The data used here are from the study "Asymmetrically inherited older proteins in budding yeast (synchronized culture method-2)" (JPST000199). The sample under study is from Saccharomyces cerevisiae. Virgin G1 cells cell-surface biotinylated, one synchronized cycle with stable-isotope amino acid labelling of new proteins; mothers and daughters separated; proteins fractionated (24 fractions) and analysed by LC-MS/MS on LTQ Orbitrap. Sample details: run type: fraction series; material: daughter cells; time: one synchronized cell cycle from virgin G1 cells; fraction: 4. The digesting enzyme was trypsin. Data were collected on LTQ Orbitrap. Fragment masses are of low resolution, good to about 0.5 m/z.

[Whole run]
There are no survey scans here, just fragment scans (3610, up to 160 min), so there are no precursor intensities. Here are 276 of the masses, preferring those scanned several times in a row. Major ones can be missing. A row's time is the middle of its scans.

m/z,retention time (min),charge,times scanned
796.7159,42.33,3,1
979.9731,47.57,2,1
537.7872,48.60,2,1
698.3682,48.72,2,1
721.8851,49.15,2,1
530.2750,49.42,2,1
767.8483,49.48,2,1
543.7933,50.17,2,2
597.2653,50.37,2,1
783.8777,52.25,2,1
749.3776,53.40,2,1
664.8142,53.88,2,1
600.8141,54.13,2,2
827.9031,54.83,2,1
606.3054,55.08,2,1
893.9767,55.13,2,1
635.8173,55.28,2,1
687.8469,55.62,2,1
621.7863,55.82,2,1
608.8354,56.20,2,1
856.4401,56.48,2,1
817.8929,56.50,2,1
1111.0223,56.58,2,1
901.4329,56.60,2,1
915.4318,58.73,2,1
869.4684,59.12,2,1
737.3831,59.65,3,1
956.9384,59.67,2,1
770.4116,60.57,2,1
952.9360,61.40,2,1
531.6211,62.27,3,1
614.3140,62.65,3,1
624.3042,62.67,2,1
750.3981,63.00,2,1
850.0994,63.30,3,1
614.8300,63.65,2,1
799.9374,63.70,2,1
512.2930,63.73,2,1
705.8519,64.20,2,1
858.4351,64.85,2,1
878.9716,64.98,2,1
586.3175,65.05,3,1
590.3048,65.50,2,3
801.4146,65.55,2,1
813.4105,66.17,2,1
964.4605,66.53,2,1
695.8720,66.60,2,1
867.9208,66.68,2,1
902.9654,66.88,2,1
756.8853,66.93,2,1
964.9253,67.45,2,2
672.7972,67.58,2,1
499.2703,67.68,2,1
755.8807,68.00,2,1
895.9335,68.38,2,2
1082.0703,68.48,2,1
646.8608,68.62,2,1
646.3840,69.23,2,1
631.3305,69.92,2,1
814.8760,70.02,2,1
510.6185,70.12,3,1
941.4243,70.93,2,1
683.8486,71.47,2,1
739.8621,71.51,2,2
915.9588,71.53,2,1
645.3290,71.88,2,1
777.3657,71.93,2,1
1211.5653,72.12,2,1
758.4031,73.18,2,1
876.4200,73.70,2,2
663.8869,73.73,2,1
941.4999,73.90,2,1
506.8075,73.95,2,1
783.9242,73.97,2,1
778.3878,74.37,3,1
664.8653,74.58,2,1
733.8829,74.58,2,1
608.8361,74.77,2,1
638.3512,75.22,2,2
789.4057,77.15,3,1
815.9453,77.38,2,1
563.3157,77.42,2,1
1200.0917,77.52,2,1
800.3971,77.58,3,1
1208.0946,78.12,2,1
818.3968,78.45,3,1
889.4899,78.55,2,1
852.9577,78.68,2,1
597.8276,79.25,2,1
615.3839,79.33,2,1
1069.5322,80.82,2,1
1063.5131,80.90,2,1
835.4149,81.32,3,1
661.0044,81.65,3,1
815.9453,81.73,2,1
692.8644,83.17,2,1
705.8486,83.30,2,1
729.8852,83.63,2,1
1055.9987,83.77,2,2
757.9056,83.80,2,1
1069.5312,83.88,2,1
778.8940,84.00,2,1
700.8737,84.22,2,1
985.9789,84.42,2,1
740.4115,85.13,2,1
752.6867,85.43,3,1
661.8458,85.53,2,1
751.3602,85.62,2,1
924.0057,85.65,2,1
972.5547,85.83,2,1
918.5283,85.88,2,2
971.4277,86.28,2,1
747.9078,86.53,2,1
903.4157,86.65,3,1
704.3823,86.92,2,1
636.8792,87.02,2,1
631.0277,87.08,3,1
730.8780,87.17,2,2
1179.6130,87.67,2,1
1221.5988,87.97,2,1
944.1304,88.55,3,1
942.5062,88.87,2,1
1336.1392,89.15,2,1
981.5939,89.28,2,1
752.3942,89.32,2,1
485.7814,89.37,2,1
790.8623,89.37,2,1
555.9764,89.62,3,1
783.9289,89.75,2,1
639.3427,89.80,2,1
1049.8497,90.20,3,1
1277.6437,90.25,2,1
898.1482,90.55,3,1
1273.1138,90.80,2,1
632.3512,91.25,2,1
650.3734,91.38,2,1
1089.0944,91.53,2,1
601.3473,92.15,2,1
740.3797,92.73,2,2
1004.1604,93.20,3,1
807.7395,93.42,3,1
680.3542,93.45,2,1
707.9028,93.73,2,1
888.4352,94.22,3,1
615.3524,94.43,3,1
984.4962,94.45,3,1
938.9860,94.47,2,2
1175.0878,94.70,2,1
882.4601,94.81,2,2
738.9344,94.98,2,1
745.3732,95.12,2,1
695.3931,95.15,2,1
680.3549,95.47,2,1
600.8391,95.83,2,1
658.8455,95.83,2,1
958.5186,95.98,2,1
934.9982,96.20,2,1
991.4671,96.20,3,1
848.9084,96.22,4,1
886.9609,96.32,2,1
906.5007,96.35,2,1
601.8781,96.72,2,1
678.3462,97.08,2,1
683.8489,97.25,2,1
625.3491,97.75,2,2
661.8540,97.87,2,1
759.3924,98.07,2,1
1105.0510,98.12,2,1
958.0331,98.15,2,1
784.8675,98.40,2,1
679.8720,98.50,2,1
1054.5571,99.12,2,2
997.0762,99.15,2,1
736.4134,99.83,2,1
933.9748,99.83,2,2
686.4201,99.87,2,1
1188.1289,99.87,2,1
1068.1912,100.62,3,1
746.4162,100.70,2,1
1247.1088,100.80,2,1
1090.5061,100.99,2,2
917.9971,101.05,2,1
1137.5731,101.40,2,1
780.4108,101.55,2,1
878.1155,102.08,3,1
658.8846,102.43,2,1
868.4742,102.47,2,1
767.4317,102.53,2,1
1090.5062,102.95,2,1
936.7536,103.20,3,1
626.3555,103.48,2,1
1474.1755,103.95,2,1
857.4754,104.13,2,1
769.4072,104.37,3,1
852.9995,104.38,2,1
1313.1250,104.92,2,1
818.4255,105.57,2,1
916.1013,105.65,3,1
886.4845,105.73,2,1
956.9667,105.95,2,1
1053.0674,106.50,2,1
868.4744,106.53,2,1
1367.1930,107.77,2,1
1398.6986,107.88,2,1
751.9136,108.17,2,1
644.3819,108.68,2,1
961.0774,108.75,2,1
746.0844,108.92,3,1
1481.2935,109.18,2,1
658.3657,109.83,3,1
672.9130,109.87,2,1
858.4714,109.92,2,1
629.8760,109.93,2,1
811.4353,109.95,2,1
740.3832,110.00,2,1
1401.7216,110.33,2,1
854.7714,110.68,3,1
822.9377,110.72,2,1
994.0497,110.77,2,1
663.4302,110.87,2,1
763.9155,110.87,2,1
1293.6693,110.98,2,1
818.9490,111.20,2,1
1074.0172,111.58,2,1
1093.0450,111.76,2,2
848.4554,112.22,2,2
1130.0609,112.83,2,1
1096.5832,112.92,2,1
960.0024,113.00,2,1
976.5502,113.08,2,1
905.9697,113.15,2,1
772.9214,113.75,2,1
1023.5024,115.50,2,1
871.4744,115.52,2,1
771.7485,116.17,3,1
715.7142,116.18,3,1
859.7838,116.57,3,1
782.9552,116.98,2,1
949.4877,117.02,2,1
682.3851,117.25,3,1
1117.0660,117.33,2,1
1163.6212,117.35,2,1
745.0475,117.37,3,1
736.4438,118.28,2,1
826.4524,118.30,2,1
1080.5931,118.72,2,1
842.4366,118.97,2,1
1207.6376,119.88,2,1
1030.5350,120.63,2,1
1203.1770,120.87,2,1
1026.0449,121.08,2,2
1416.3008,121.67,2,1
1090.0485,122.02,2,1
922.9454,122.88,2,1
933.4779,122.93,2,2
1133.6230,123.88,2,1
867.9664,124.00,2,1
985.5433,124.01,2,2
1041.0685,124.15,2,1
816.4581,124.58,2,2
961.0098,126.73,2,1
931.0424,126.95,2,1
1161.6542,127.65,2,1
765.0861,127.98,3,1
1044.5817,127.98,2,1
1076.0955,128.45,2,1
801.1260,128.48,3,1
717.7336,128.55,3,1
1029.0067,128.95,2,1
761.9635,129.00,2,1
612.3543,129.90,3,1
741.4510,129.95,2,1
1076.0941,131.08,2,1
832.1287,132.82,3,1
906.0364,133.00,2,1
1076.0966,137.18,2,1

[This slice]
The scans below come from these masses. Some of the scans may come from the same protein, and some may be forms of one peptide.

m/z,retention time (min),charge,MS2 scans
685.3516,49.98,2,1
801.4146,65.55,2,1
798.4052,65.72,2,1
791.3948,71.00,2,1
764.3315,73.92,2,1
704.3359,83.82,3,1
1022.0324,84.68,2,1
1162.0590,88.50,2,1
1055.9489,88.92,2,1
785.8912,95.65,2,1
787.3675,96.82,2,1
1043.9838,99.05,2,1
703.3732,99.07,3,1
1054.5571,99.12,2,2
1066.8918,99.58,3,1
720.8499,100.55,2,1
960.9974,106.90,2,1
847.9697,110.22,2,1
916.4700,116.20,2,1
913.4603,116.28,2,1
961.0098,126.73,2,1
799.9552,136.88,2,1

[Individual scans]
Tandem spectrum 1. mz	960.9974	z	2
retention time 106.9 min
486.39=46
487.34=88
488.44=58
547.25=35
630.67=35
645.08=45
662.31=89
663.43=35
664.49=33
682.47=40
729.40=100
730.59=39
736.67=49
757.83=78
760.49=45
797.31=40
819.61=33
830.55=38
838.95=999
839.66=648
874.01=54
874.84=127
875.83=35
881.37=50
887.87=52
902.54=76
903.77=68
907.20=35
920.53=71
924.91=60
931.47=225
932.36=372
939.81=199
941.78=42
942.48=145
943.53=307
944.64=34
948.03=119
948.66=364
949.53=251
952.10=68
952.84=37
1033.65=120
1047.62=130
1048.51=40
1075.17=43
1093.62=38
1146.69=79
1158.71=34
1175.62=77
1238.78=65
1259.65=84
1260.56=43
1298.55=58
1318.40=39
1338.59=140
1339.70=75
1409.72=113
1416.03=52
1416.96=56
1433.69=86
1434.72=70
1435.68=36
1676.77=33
Call: MIPGIAYQVPDIDAYVR
Posterior probability: 99%
From: Flavin carrier protein 1 (FLC1, Q08967)
Annotated peaks: [(948.66, "y8"), (1047.62, "y9"), (1175.62, "y10"), (1338.59, "y11"), (1409.72, "y12"), (1676.77, "y15"), (838.95, "y15++"), (1298.55, "b12"), (931.47, "y8-NH3"), (1158.71, "y10-NH3"), (729.40, "b7-NH3"), (952.10, "precursor-H2O++"), (730.59, "b7-NH3 isotope"), (949.53, "y8 isotope"), (1048.51, "y9 isotope"), (1339.70, "y11 isotope")]

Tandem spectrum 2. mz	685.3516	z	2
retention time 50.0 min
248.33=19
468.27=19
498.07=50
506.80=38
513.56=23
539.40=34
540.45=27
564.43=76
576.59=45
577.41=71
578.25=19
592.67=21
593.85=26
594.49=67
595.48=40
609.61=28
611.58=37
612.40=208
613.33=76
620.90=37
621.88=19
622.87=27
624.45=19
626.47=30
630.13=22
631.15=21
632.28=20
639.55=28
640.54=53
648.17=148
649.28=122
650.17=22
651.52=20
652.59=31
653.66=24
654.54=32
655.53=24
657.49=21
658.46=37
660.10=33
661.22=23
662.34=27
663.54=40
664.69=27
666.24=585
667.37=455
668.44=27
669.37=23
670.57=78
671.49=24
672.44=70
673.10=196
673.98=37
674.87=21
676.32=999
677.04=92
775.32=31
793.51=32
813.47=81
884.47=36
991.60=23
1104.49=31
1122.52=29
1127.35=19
Call: EIDQAHVSEITK
Posterior probability: 99%
From: 26S proteasome regulatory subunit RPN14 (RPN14, P53196)
Annotated peaks: [(577.41, "y5"), (813.47, "y7"), (884.47, "y8"), (793.51, "b7"), (1122.52, "b10"), (658.46, "y6-H2O"), (468.27, "b4-H2O"), (539.40, "b5-H2O"), (775.32, "b7-H2O"), (991.60, "b9-H2O"), (1104.49, "b10-H2O"), (578.25, "y5 isotope")]

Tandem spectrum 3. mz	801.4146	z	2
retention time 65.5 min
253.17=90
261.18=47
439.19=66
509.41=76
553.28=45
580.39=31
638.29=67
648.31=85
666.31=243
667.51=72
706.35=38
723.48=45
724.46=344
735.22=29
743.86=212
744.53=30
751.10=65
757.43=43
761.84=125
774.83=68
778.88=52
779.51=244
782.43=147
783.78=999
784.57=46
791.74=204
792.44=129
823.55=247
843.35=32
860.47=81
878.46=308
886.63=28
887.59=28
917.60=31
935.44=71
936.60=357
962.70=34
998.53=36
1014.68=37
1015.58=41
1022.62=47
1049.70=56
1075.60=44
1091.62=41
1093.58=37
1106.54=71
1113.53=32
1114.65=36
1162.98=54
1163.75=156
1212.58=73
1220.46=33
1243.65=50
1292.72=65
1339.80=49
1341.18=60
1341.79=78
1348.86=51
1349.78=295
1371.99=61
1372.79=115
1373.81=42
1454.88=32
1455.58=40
Call: DHGEGGIIVGSALENK(+6.02)
Posterior probability: 99%
From: Orotate phosphoribosyltransferase 1 (URA5, P13298)
Annotated peaks: [(509.41, "y4"), (580.39, "y5"), (724.46, "y7"), (823.55, "y8"), (936.60, "y9"), (1049.70, "y10"), (1163.75, "y12"), (1292.72, "y13"), (1349.78, "y14"), (743.86, "y15++"), (253.17, "b2"), (439.19, "b4"), (553.28, "b6"), (666.31, "b7"), (779.51, "b8"), (878.46, "b9"), (935.44, "b10"), (1022.62, "b11"), (1093.58, "b12"), (706.35, "y7-H2O"), (648.31, "b7-H2O"), (860.47, "b9-H2O"), (917.60, "b10-H2O"), (1075.60, "b12-H2O"), (638.29, "a7"), (792.44, "precursor-H2O++")]

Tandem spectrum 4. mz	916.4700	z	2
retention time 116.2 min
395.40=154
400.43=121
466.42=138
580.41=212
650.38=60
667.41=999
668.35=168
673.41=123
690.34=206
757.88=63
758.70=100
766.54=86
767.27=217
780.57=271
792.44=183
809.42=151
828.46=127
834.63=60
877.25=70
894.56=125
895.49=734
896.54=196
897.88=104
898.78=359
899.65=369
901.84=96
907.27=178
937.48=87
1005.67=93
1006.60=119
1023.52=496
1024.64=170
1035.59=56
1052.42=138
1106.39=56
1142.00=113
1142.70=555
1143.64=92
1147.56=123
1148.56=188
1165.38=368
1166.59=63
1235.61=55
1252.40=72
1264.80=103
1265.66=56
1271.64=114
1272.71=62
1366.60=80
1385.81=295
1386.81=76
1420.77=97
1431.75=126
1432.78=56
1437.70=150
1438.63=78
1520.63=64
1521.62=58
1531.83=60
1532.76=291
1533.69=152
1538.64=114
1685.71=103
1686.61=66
Call: WIFNELQDISNATFK(+6.02)
Posterior probability: 99%
From: A-factor-processing enzyme (STE23, Q06010)
Annotated peaks: [(673.41, "y6"), (1142.70, "y10"), (1271.64, "y11"), (1385.81, "y12"), (690.34, "b5"), (1431.75, "b12"), (757.88, "y13-H2O++"), (1532.76, "y13 or b13"), (1143.64, "y10 isotope"), (1272.71, "y11 isotope"), (1386.81, "y12 isotope"), (1432.78, "b12 isotope")]

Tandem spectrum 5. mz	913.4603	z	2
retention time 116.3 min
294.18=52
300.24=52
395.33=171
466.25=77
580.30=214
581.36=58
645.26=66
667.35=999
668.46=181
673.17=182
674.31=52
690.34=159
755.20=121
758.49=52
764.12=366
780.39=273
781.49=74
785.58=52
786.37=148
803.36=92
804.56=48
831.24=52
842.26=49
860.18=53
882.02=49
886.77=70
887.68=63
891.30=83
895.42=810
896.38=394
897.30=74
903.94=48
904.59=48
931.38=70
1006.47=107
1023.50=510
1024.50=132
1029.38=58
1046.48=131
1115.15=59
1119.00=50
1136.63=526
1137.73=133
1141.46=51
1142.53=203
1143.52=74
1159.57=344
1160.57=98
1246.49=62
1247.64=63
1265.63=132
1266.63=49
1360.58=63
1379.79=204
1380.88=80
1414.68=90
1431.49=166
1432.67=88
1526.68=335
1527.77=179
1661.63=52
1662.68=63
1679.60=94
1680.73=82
Relative to scan 4, this peptide measures about 6.02 Da lighter. Recurring here: scan 4's b5. Moved by the same mass: scan 4's y6 to 667.35, y10 to 1136.63, y11 to 1265.63, y12 to 1379.79.
Call: WIFNELQDISNATFK
Posterior probability: 99%
From: A-factor-processing enzyme (STE23, Q06010)
Annotated peaks: [(294.18, "y2"), (395.33, "y3"), (466.25, "y4"), (580.30, "y5"), (667.35, "y6"), (780.39, "y7"), (895.42, "y8"), (1023.50, "y9"), (1136.63, "y10"), (1265.63, "y11"), (1379.79, "y12"), (1526.68, "y13"), (764.12, "y13++"), (300.24, "b2"), (690.34, "b5"), (803.36, "b6"), (931.38, "b7"), (1046.48, "b8"), (1159.57, "b9"), (1246.49, "b10"), (1360.58, "b11"), (1006.47, "y9-NH3"), (1247.64, "y11-H2O"), (673.17, "b5-NH3"), (786.37, "b6-NH3"), (1029.38, "b8-NH3"), (1141.46, "b9-H2O"), (1142.53, "b9-NH3"), (1414.68, "b12-NH3"), (1662.68, "b14-NH3"), (904.59, "precursor-H2O++"), (581.36, "y5 isotope"), (668.46, "y6 isotope"), (674.31, "b5-NH3 isotope"), (781.49, "y7 isotope"), (804.56, "b6 isotope"), (896.38, "y8 isotope"), (1024.50, "y9 isotope"), (1137.73, "y10 isotope"), (1143.52, "b9-NH3 isotope"), (1160.57, "b9 isotope"), (1266.63, "y11 isotope"), (1380.88, "y12 isotope"), (1527.77, "y13 isotope")]

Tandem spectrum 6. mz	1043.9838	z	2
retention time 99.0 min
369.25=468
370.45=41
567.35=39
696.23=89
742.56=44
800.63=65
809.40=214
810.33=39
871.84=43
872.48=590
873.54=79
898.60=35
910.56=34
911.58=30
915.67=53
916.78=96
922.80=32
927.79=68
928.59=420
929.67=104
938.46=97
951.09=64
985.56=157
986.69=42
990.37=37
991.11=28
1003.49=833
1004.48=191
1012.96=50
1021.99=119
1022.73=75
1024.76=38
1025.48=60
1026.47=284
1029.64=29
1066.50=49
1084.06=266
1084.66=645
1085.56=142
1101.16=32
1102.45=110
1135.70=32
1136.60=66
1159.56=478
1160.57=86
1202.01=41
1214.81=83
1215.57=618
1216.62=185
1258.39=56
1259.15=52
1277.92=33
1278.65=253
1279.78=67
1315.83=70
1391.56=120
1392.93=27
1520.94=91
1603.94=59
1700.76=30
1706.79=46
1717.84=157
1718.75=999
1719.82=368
Call: not identified

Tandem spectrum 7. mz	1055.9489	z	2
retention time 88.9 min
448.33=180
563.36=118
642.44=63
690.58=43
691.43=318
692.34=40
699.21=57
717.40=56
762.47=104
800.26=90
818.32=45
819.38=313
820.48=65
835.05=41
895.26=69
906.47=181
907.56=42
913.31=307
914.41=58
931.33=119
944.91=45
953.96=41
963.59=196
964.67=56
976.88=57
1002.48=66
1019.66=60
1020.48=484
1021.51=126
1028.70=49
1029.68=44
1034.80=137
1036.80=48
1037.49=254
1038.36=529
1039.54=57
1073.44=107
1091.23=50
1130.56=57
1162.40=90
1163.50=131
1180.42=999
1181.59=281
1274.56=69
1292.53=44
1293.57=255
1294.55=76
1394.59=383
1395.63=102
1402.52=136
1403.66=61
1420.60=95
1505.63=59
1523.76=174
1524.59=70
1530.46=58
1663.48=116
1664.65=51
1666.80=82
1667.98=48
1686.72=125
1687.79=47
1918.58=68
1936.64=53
Call: GFGYYETIC(+57.02)GGSGAGADSWR
Posterior probability: 99%
From: 5-oxoprolinase (OXP1, P28273)
Annotated peaks: [(448.33, "y3"), (563.36, "y4"), (691.43, "y6"), (762.47, "y7"), (819.38, "y8"), (906.47, "y9"), (963.59, "y10"), (1020.48, "y11"), (1180.42, "y12"), (1293.57, "y13"), (1394.59, "y14"), (1523.76, "y15"), (1686.72, "y16"), (953.96, "y18++"), (717.40, "b6"), (818.32, "b7"), (931.33, "b8"), (1292.53, "b12"), (1420.60, "b14"), (1663.48, "b17"), (1936.64, "b19"), (1002.48, "y11-H2O"), (1162.40, "y12-H2O"), (1163.50, "y12-NH3"), (1505.63, "y15-H2O"), (835.05, "y16-H2O++"), (944.91, "y18-H2O++"), (699.21, "b6-H2O"), (800.26, "b7-H2O"), (913.31, "b8-H2O"), (1073.44, "b9-H2O"), (1130.56, "b10-H2O"), (1274.56, "b12-H2O"), (1402.52, "b14-H2O"), (692.34, "y6 isotope"), (820.48, "y8 isotope"), (907.56, "y9 isotope"), (914.41, "b8-H2O isotope"), (964.67, "y10 isotope"), (1021.51, "y11 isotope"), (1181.59, "y12 isotope"), (1294.55, "y13 isotope"), (1395.63, "y14 isotope"), (1403.66, "b14-H2O isotope"), (1524.59, "y15 isotope"), (1664.65, "b17 isotope"), (1687.79, "y16 isotope")]

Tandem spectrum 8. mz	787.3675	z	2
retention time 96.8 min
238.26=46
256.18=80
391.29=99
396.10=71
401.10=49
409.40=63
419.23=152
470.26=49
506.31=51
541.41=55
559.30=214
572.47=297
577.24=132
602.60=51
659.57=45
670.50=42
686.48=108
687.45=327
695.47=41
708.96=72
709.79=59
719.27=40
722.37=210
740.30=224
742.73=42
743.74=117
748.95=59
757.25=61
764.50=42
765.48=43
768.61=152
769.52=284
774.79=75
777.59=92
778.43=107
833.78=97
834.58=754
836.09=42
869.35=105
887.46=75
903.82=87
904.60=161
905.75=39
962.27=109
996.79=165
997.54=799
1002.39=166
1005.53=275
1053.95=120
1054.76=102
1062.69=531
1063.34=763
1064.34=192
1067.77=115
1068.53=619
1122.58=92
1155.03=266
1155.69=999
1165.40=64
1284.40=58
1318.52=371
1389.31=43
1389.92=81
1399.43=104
Call: SPAYSAYFDYLDR(+6.02)
Posterior probability: 99%
From: Alpha-1,2 mannosyltransferase KTR1 (KTR1, P27810)
Annotated peaks: [(409.40, "y3"), (572.47, "y4"), (687.45, "y5"), (834.58, "y6"), (997.54, "y7"), (1068.53, "y8"), (1155.69, "y9"), (1318.52, "y10"), (1389.92, "y11"), (695.47, "y11++"), (743.74, "y12++"), (256.18, "b3"), (419.23, "b4"), (506.31, "b5"), (577.24, "b6"), (740.30, "b7"), (887.46, "b8"), (1002.39, "b9"), (1165.40, "b10"), (670.50, "y5-NH3"), (686.48, "y11-H2O++"), (238.26, "b3-H2O"), (401.10, "b4-H2O"), (559.30, "b6-H2O"), (722.37, "b7-H2O"), (869.35, "b8-H2O"), (391.29, "a4 or y3-H2O"), (778.43, "precursor-H2O++")]

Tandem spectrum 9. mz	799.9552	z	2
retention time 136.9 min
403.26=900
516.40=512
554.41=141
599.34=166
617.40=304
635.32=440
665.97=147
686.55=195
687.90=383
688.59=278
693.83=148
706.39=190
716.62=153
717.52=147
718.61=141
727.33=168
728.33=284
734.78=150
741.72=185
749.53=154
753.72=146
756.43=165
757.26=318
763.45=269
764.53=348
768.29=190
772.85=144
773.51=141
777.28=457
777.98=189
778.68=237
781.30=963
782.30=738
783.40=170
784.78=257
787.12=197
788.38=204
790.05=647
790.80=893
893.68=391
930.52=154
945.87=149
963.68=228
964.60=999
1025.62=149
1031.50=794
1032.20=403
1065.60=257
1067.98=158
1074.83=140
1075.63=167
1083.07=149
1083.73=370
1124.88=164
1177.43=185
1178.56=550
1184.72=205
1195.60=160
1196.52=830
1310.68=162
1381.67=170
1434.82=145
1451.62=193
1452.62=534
Call: no confident match

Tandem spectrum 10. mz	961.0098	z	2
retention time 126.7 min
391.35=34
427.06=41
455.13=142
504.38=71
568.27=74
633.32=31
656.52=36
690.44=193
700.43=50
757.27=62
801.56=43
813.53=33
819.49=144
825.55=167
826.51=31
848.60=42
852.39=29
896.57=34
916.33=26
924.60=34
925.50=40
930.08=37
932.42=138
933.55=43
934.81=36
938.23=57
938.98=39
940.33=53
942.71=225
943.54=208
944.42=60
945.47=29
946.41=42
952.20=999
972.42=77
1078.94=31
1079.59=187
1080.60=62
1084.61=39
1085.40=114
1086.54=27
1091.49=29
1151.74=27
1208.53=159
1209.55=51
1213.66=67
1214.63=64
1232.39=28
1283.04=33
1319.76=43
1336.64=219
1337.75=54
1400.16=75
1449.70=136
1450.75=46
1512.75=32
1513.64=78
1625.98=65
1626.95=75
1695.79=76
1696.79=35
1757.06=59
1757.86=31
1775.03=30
Call: QPFVLQEFIEGELLMK
Posterior probability: 99%
From: Altered inheritance of mitochondria protein 9, mitochondrial (AIM9, P40053)
Annotated peaks: [(391.35, "y3"), (504.38, "y4"), (633.32, "y5"), (690.44, "y6"), (819.49, "y7"), (932.42, "y8"), (1079.59, "y9"), (1208.53, "y10"), (1336.64, "y11"), (1449.70, "y12"), (1695.79, "y14"), (848.60, "y14++"), (1319.76, "y11-NH3"), (455.13, "b4-NH3"), (568.27, "b5-NH3"), (825.55, "b7-NH3"), (972.42, "b8-NH3"), (1084.61, "b9-H2O"), (1085.40, "b9-NH3"), (1213.66, "b10-H2O"), (1512.75, "b13-H2O"), (1513.64, "b13-NH3"), (1626.95, "b14-NH3"), (952.20, "precursor-H2O++"), (826.51, "b7-NH3 isotope"), (933.55, "y8 isotope"), (1080.60, "y9 isotope"), (1086.54, "b9-NH3 isotope"), (1209.55, "y10 isotope"), (1337.75, "y11 isotope"), (1450.75, "y12 isotope"), (1696.79, "y14 isotope")]

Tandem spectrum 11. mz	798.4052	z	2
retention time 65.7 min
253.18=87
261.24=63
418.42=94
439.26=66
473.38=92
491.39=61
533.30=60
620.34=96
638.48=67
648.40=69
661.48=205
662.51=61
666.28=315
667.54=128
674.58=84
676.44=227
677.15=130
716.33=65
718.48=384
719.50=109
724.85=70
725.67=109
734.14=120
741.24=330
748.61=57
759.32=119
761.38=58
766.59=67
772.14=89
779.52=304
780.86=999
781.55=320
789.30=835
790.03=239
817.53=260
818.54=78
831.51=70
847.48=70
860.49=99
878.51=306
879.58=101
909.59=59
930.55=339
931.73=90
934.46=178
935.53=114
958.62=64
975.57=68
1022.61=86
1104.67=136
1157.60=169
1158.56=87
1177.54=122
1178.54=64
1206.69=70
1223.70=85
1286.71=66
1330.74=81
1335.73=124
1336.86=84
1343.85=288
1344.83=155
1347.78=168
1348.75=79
Relative to scan 3, this peptide measures about 6.02 Da lighter. The peaks in common include that scan's b2, b4, b7, b8, b9 and b11. Moved by the same mass: scan 3's y7 to 718.48, y8 to 817.53, y9 to 930.55, y12 to 1157.60, y13 to 1286.71.
Call: DHGEGGIIVGSALENK
Posterior probability: 99%
From: Orotate phosphoribosyltransferase 1 (URA5, P13298)
Annotated peaks: [(261.24, "y2"), (661.48, "y6"), (718.48, "y7"), (817.53, "y8"), (930.55, "y9"), (1157.60, "y12"), (1286.71, "y13"), (1343.85, "y14"), (741.24, "y15++"), (253.18, "b2"), (439.26, "b4"), (666.28, "b7"), (779.52, "b8"), (878.51, "b9"), (1022.61, "b11"), (1206.69, "b13"), (1335.73, "b14"), (725.67, "b15++"), (648.40, "b7-H2O"), (761.38, "b8-H2O"), (860.49, "b9-H2O"), (638.48, "a7"), (789.30, "precursor-H2O++"), (662.51, "y6 isotope"), (719.50, "y7 isotope"), (818.54, "y8 isotope"), (879.58, "b9 isotope"), (931.73, "y9 isotope"), (1158.56, "y12 isotope"), (1336.86, "b14 isotope"), (1344.83, "y14 isotope")]

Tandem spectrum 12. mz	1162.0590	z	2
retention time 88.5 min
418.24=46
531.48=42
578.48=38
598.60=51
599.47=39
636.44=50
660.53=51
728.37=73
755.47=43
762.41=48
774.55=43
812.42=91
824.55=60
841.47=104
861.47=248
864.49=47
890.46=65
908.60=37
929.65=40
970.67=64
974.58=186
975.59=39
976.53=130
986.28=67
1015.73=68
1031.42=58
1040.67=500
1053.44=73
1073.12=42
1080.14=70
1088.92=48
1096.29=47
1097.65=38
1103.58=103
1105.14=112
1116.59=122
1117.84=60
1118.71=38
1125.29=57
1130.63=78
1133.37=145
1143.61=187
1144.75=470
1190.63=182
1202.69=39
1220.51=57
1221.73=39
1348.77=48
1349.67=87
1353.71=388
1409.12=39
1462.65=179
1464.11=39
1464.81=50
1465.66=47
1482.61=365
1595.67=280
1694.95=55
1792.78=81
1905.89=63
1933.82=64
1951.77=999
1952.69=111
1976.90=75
Call: NEKPC(+57.02)VIEYSEISNELAEAK
Posterior probability: 99%
From: UDP-N-acetylglucosamine pyrophosphorylase (QRI1, P43123)
Annotated peaks: [(418.24, "y4"), (531.48, "y5"), (660.53, "y6"), (774.55, "y7"), (861.47, "y8"), (974.58, "y9"), (1103.58, "y10"), (1190.63, "y11"), (1353.71, "y12"), (1482.61, "y13"), (1595.67, "y14"), (1694.95, "y15"), (1951.77, "y17"), (976.53, "y17++"), (1040.67, "y18++"), (1105.14, "y19++"), (728.37, "b6"), (841.47, "b7"), (1133.37, "b9"), (1220.51, "b10"), (1349.67, "b11"), (1462.65, "b12"), (1792.78, "b15"), (1905.89, "b16"), (1976.90, "b17"), (1464.81, "y13-H2O"), (824.55, "b7-NH3"), (1116.59, "b9-NH3"), (1202.69, "b10-H2O"), (975.59, "y9 isotope"), (1952.69, "y17 isotope")]

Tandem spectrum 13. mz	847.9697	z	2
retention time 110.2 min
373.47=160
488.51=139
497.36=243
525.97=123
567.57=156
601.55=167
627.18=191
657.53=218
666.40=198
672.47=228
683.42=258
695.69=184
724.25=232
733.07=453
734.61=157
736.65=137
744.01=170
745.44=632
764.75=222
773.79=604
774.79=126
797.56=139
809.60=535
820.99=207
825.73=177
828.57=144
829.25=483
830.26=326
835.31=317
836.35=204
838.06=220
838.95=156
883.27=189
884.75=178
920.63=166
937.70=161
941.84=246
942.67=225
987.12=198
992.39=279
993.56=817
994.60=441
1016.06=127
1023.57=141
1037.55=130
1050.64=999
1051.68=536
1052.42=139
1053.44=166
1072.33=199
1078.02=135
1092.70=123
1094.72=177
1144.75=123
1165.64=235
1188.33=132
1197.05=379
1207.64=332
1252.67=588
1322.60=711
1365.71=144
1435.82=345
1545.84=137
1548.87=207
Call: TEVLSDLQHAIDILK
Posterior probability: 99%
From: E3 ubiquitin-protein ligase BRE1 (BRE1, Q07457)
Annotated peaks: [(672.47, "y6"), (809.60, "y7"), (937.70, "y8"), (1050.64, "y9"), (525.97, "y9++"), (1165.64, "y10"), (1252.67, "y11"), (1365.71, "y12"), (683.42, "y12++"), (733.07, "y13++"), (797.56, "y14++"), (1023.57, "b9"), (1207.64, "b11"), (1322.60, "b12"), (1435.82, "b13"), (1548.87, "b14"), (627.18, "y11++ or b6-H2O"), (1051.68, "y9 isotope")]

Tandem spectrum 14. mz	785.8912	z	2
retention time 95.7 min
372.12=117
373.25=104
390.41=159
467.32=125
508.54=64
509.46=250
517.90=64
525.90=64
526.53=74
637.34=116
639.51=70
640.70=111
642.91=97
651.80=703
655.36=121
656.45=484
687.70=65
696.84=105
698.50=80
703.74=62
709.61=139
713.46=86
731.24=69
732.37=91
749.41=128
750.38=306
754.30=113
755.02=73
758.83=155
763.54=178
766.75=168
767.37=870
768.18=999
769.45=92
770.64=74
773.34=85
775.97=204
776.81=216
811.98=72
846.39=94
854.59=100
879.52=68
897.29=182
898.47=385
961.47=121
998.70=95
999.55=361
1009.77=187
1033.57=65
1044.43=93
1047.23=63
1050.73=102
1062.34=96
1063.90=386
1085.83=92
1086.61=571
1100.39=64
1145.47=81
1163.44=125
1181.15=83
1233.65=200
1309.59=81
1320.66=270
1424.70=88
Call: YSSFSTIEFLQDK(+6.02)
Posterior probability: 99%
From: Increased sodium tolerance protein 2 (IST2, P38250)
Annotated peaks: [(509.46, "y4"), (656.45, "y5"), (898.47, "y7"), (999.55, "y8"), (1086.61, "y9"), (1233.65, "y10"), (1320.66, "y11"), (1062.34, "b9"), (651.80, "y11-H2O++"), (467.32, "b4-H2O"), (655.36, "b6-H2O"), (1044.43, "b9-H2O"), (776.81, "precursor-H2O++")]

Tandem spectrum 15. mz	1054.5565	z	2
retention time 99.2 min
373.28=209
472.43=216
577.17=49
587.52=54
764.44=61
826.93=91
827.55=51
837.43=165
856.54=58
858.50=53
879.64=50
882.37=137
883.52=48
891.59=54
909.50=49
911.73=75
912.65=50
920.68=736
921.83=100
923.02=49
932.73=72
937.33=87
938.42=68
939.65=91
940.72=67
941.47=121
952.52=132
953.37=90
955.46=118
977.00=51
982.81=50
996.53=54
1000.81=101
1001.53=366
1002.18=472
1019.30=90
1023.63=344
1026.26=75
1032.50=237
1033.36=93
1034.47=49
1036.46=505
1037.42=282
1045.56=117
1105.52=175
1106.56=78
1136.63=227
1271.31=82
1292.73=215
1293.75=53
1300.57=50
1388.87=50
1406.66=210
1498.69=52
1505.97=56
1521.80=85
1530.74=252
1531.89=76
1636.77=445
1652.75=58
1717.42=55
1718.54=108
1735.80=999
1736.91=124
Call: INVEFVNGVIADHIDVPEK
Posterior probability: 99%
From: Vacuolar protein sorting-associated protein IST1 (IST1, P53843)
Annotated peaks: [(373.28, "y3"), (472.43, "y4"), (587.52, "y5"), (837.43, "y7"), (952.52, "y8"), (1023.63, "y9"), (1136.63, "y10"), (1292.73, "y12"), (1406.66, "y13"), (1505.97, "y14"), (1652.75, "y15"), (826.93, "y15++"), (891.59, "y16++"), (941.47, "y17++"), (1521.80, "b14"), (1636.77, "b15"), (1735.80, "b16"), (1388.87, "y13-H2O"), (856.54, "b8-NH3"), (955.46, "b9-NH3"), (1045.56, "precursor-H2O++"), (953.37, "y8 isotope"), (1293.75, "y12 isotope"), (1736.91, "b16 isotope")]

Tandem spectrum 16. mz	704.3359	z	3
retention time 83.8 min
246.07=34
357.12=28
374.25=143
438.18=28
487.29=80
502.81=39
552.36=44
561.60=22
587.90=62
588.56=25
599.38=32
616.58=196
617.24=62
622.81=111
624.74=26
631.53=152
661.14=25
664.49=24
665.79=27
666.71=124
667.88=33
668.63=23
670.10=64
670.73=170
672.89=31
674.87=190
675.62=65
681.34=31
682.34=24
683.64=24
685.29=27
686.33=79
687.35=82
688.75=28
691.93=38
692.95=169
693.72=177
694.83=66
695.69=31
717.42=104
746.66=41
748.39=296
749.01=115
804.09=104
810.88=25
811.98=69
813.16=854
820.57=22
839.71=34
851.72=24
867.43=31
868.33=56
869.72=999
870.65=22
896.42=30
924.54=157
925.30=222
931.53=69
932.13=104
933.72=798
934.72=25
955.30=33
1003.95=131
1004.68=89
Call: unknown

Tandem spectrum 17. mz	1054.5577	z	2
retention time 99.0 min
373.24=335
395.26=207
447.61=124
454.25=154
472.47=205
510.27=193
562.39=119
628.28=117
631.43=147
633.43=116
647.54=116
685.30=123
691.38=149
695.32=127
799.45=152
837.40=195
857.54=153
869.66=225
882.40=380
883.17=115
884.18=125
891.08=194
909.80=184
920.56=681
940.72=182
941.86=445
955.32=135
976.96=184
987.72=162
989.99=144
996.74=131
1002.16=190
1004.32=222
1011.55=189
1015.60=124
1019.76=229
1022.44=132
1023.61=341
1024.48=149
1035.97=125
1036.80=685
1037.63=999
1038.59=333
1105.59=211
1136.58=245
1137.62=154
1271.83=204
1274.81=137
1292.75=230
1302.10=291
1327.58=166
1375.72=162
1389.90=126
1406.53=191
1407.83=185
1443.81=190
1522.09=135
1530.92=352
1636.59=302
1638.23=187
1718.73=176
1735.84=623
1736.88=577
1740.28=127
The same precursor as scan 15 and at about the same time. The peaks in common include that scan's b16, y3, y4, y7, y9, y10, y12 and y13.
Call: INVEFVNGVIADHIDVPEK
Posterior probability: 99%
From: Vacuolar protein sorting-associated protein IST1 (IST1, P53843)
Annotated peaks: [(373.24, "y3"), (472.47, "y4"), (837.40, "y7"), (1023.61, "y9"), (1136.58, "y10"), (1292.75, "y12"), (1406.53, "y13"), (1271.83, "b12"), (1636.59, "b15"), (1735.84, "b16"), (454.25, "y4-H2O"), (685.30, "b6-NH3"), (799.45, "b7-NH3"), (1024.48, "y9 isotope"), (1137.62, "y10 isotope"), (1736.88, "b16 isotope")]

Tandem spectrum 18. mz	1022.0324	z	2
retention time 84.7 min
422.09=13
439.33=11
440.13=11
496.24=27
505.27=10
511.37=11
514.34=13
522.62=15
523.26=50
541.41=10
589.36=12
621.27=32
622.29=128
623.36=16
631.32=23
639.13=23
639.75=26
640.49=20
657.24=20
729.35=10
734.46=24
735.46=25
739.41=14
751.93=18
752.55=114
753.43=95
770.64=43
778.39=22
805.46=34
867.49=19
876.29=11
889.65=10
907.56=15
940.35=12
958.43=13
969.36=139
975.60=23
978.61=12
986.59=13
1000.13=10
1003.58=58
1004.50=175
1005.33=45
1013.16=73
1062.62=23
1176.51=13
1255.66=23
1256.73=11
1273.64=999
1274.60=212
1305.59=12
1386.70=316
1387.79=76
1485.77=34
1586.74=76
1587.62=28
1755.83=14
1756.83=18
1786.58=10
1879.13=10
Call: QQSITVIPNSGLSEEEIAK
Posterior probability: 99%
From: Iron-sulfur cluster biogenesis chaperone, mitochondrial (SSQ1, Q05931)
Annotated peaks: [(589.36, "y5"), (805.46, "y7"), (975.60, "y9"), (1062.62, "y10"), (1273.64, "y12"), (1386.70, "y13"), (1485.77, "y14"), (1586.74, "y15"), (657.24, "b6"), (770.64, "b7"), (1255.66, "y12-H2O"), (734.46, "y14-H2O++"), (640.49, "b6-NH3"), (752.55, "b7-H2O"), (1013.16, "precursor-H2O++"), (1274.60, "y12 isotope"), (1387.79, "y13 isotope"), (1587.62, "y15 isotope")]

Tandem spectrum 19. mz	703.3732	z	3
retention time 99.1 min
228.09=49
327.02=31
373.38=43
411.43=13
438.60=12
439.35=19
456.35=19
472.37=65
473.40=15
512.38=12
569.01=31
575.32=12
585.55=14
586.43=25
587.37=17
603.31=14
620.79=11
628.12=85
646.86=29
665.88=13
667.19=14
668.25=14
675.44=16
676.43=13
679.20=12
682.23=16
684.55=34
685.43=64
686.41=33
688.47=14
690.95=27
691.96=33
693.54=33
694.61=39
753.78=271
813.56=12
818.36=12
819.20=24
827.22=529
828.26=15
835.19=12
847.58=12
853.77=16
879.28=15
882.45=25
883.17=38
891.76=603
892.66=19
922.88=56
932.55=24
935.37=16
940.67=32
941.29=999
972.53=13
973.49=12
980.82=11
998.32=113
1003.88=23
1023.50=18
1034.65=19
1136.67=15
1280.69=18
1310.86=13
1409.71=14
Same neutral mass as scan 15, in a different charge state and at about the same time. The peaks in common include scan 15's y3, y4, y15++, y16++ and y17++.
Call: INVEFVNGVIADHIDVPEK
Posterior probability: 99%
From: Vacuolar protein sorting-associated protein IST1 (IST1, P53843)
Annotated peaks: [(373.38, "y3"), (472.37, "y4"), (569.01, "y10++"), (646.86, "y12++"), (753.78, "y14++"), (827.22, "y15++"), (891.76, "y16++"), (941.29, "y17++"), (998.32, "y18++"), (228.09, "b2"), (327.02, "b3"), (819.20, "b15++"), (882.45, "y16-H2O++"), (586.43, "b5-NH3"), (684.55, "b6-H2O"), (685.43, "b6-NH3"), (628.12, "y17+++ or b12-NH3++"), (473.40, "y4 isotope"), (686.41, "b6-NH3 isotope")]

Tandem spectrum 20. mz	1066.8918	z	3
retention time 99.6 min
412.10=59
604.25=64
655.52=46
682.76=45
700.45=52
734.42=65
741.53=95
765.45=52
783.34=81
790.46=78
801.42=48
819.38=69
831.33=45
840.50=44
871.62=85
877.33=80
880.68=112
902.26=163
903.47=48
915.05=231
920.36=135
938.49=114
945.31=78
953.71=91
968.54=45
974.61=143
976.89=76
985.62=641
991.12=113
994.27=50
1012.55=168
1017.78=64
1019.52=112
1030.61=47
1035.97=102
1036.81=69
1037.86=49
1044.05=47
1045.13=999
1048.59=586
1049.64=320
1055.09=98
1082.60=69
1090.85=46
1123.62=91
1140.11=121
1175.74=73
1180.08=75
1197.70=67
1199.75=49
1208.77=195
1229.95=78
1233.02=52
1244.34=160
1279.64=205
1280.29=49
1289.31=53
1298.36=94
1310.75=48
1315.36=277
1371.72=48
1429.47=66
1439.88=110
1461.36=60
Call: EVLDIAAAHVRPGITTDELDEIVHNETIK
Posterior probability: 99%
From: Methionine aminopeptidase 1 (MAP1, Q01662)
Annotated peaks: [(741.53, "y6"), (840.50, "y7"), (953.71, "y8"), (1082.60, "y9"), (1197.70, "y10"), (1310.75, "y11"), (1439.88, "y12"), (1012.55, "y18++"), (1090.85, "y19++"), (1140.11, "y20++"), (1208.77, "y21++"), (1244.34, "y22++"), (1279.64, "y23++"), (1315.36, "y24++"), (877.33, "y24+++"), (915.05, "y25+++"), (1429.47, "y26++"), (991.12, "y27+++"), (1175.74, "b11"), (880.68, "b17++"), (945.31, "b18++"), (1123.62, "b21++"), (1229.95, "b23++"), (1298.36, "b24++"), (1199.75, "y21-H2O++"), (765.45, "b8-H2O"), (1289.31, "b24-H2O++"), (1461.36, "b27-H2O++")]

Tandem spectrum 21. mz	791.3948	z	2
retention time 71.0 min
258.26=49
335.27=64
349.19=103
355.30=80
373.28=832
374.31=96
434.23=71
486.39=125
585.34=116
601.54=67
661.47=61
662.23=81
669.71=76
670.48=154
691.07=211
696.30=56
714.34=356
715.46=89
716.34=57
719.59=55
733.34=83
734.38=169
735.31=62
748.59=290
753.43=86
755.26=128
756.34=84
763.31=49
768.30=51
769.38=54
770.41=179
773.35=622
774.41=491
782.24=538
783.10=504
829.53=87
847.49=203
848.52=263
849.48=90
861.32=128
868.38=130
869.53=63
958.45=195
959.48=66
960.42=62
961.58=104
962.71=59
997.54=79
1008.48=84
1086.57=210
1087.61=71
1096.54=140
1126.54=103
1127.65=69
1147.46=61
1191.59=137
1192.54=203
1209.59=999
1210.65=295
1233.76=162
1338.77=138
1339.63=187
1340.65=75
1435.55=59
Call: NSFFKEDEVIPEK
Posterior probability: 99%
From: Mitochondrial nuclease (NUC1, P08466)
Annotated peaks: [(373.28, "y3"), (486.39, "y4"), (585.34, "y5"), (714.34, "y6"), (829.53, "y7"), (958.45, "y8"), (1086.57, "y9"), (1233.76, "y10"), (691.07, "y11++"), (734.38, "y12++"), (349.19, "b3"), (753.43, "b6"), (868.38, "b7"), (997.54, "b8"), (1096.54, "b9"), (1209.59, "b10"), (1435.55, "b12"), (258.26, "y2-H2O"), (355.30, "y3-H2O"), (696.30, "y6-H2O"), (1191.59, "b10-H2O"), (1192.54, "b10-NH3"), (782.24, "precursor-H2O++"), (374.31, "y3 isotope"), (715.46, "y6 isotope"), (869.53, "b7 isotope"), (959.48, "y8 isotope"), (1087.61, "y9 isotope"), (1210.65, "b10 isotope")]

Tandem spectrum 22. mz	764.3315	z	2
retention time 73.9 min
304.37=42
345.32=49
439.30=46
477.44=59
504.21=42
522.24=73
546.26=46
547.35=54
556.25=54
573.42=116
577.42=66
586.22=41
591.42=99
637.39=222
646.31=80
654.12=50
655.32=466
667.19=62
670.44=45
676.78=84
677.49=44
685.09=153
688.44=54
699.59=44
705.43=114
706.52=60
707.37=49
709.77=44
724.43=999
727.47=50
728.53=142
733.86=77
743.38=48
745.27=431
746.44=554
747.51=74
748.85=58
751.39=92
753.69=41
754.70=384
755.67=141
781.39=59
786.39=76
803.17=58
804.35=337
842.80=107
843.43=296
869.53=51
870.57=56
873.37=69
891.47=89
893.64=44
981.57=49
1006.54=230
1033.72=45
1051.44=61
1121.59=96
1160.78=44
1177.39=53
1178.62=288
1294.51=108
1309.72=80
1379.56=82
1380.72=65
Call: AFMGDYLSC(+57.02)NESK(+6.02)
Posterior probability: 99%
From: Myosin-5 (MYO5, Q04439) (or a close relative)
Annotated peaks: [(843.43, "y7"), (1006.54, "y8"), (1121.59, "y9"), (1178.62, "y10"), (1309.72, "y11"), (655.32, "y11++"), (522.24, "b5"), (646.31, "y11-H2O++"), (504.21, "b5-H2O")]

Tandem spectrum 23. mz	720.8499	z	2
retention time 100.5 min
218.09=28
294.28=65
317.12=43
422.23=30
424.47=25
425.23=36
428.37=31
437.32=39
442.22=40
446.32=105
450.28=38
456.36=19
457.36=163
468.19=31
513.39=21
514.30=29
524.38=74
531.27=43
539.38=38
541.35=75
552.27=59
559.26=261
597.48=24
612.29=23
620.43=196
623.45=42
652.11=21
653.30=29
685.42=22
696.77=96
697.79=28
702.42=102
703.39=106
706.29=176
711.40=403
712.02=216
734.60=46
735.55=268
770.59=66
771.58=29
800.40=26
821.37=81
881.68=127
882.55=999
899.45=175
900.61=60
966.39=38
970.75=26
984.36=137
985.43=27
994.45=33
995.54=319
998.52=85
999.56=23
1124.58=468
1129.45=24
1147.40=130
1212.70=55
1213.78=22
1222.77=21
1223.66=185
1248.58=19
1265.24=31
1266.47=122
Call: GC(+57.02)VEIFDYYLR(+6.02)
Posterior probability: 99%
From: Squalene synthase ERG9 (ERG9, P29704)
Annotated peaks: [(294.28, "y2"), (457.36, "y3"), (620.43, "y4"), (735.55, "y5"), (882.55, "y6"), (995.54, "y7"), (1124.58, "y8"), (1223.66, "y9"), (218.09, "b2"), (317.12, "b3"), (446.32, "b4"), (559.26, "b5"), (706.29, "b6"), (821.37, "b7"), (984.36, "b8"), (1147.40, "b9"), (428.37, "b4-H2O"), (541.35, "b5-H2O"), (966.39, "b8-H2O"), (1129.45, "b9-H2O"), (531.27, "a5"), (711.40, "precursor-H2O++"), (985.43, "b8 isotope")]

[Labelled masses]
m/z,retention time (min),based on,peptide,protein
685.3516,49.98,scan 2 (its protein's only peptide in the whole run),EIDQAHVSEITK,RPN14 (rests on one peptide)
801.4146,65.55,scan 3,DHGEGGIIVGSALENK(+6.02),URA5
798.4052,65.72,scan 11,DHGEGGIIVGSALENK,URA5
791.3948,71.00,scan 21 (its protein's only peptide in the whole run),NSFFKEDEVIPEK,NUC1 (rests on one peptide)
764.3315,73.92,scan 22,AFMGDYLSC(+57.02)NESK(+6.02),MYO5 (or a close relative)
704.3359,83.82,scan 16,not assigned,-
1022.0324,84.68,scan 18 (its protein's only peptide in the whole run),QQSITVIPNSGLSEEEIAK,SSQ1 (rests on one peptide)
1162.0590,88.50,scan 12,NEKPC(+57.02)VIEYSEISNELAEAK,QRI1
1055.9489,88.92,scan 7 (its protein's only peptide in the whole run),GFGYYETIC(+57.02)GGSGAGADSWR,OXP1 (rests on one peptide)
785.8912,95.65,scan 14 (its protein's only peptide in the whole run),YSSFSTIEFLQDK(+6.02),IST2 (rests on one peptide)
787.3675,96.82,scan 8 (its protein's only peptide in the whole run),SPAYSAYFDYLDR(+6.02),KTR1 (rests on one peptide)
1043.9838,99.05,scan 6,not assigned,-
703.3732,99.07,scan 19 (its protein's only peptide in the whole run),INVEFVNGVIADHIDVPEK,IST1 (rests on one peptide)
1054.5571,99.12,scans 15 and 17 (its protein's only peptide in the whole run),INVEFVNGVIADHIDVPEK,IST1 (rests on one peptide)
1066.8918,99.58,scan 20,EVLDIAAAHVRPGITTDELDEIVHNETIK,MAP1
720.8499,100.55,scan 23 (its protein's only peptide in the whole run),GC(+57.02)VEIFDYYLR(+6.02),ERG9 (rests on one peptide)
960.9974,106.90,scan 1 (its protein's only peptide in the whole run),MIPGIAYQVPDIDAYVR,FLC1 (rests on one peptide)
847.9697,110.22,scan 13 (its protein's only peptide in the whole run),TEVLSDLQHAIDILK,BRE1 (rests on one peptide)
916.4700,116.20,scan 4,WIFNELQDISNATFK(+6.02),STE23
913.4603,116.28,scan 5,WIFNELQDISNATFK,STE23
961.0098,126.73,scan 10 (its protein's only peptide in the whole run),QPFVLQEFIEGELLMK,AIM9 (rests on one peptide)
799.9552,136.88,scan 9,not assigned,-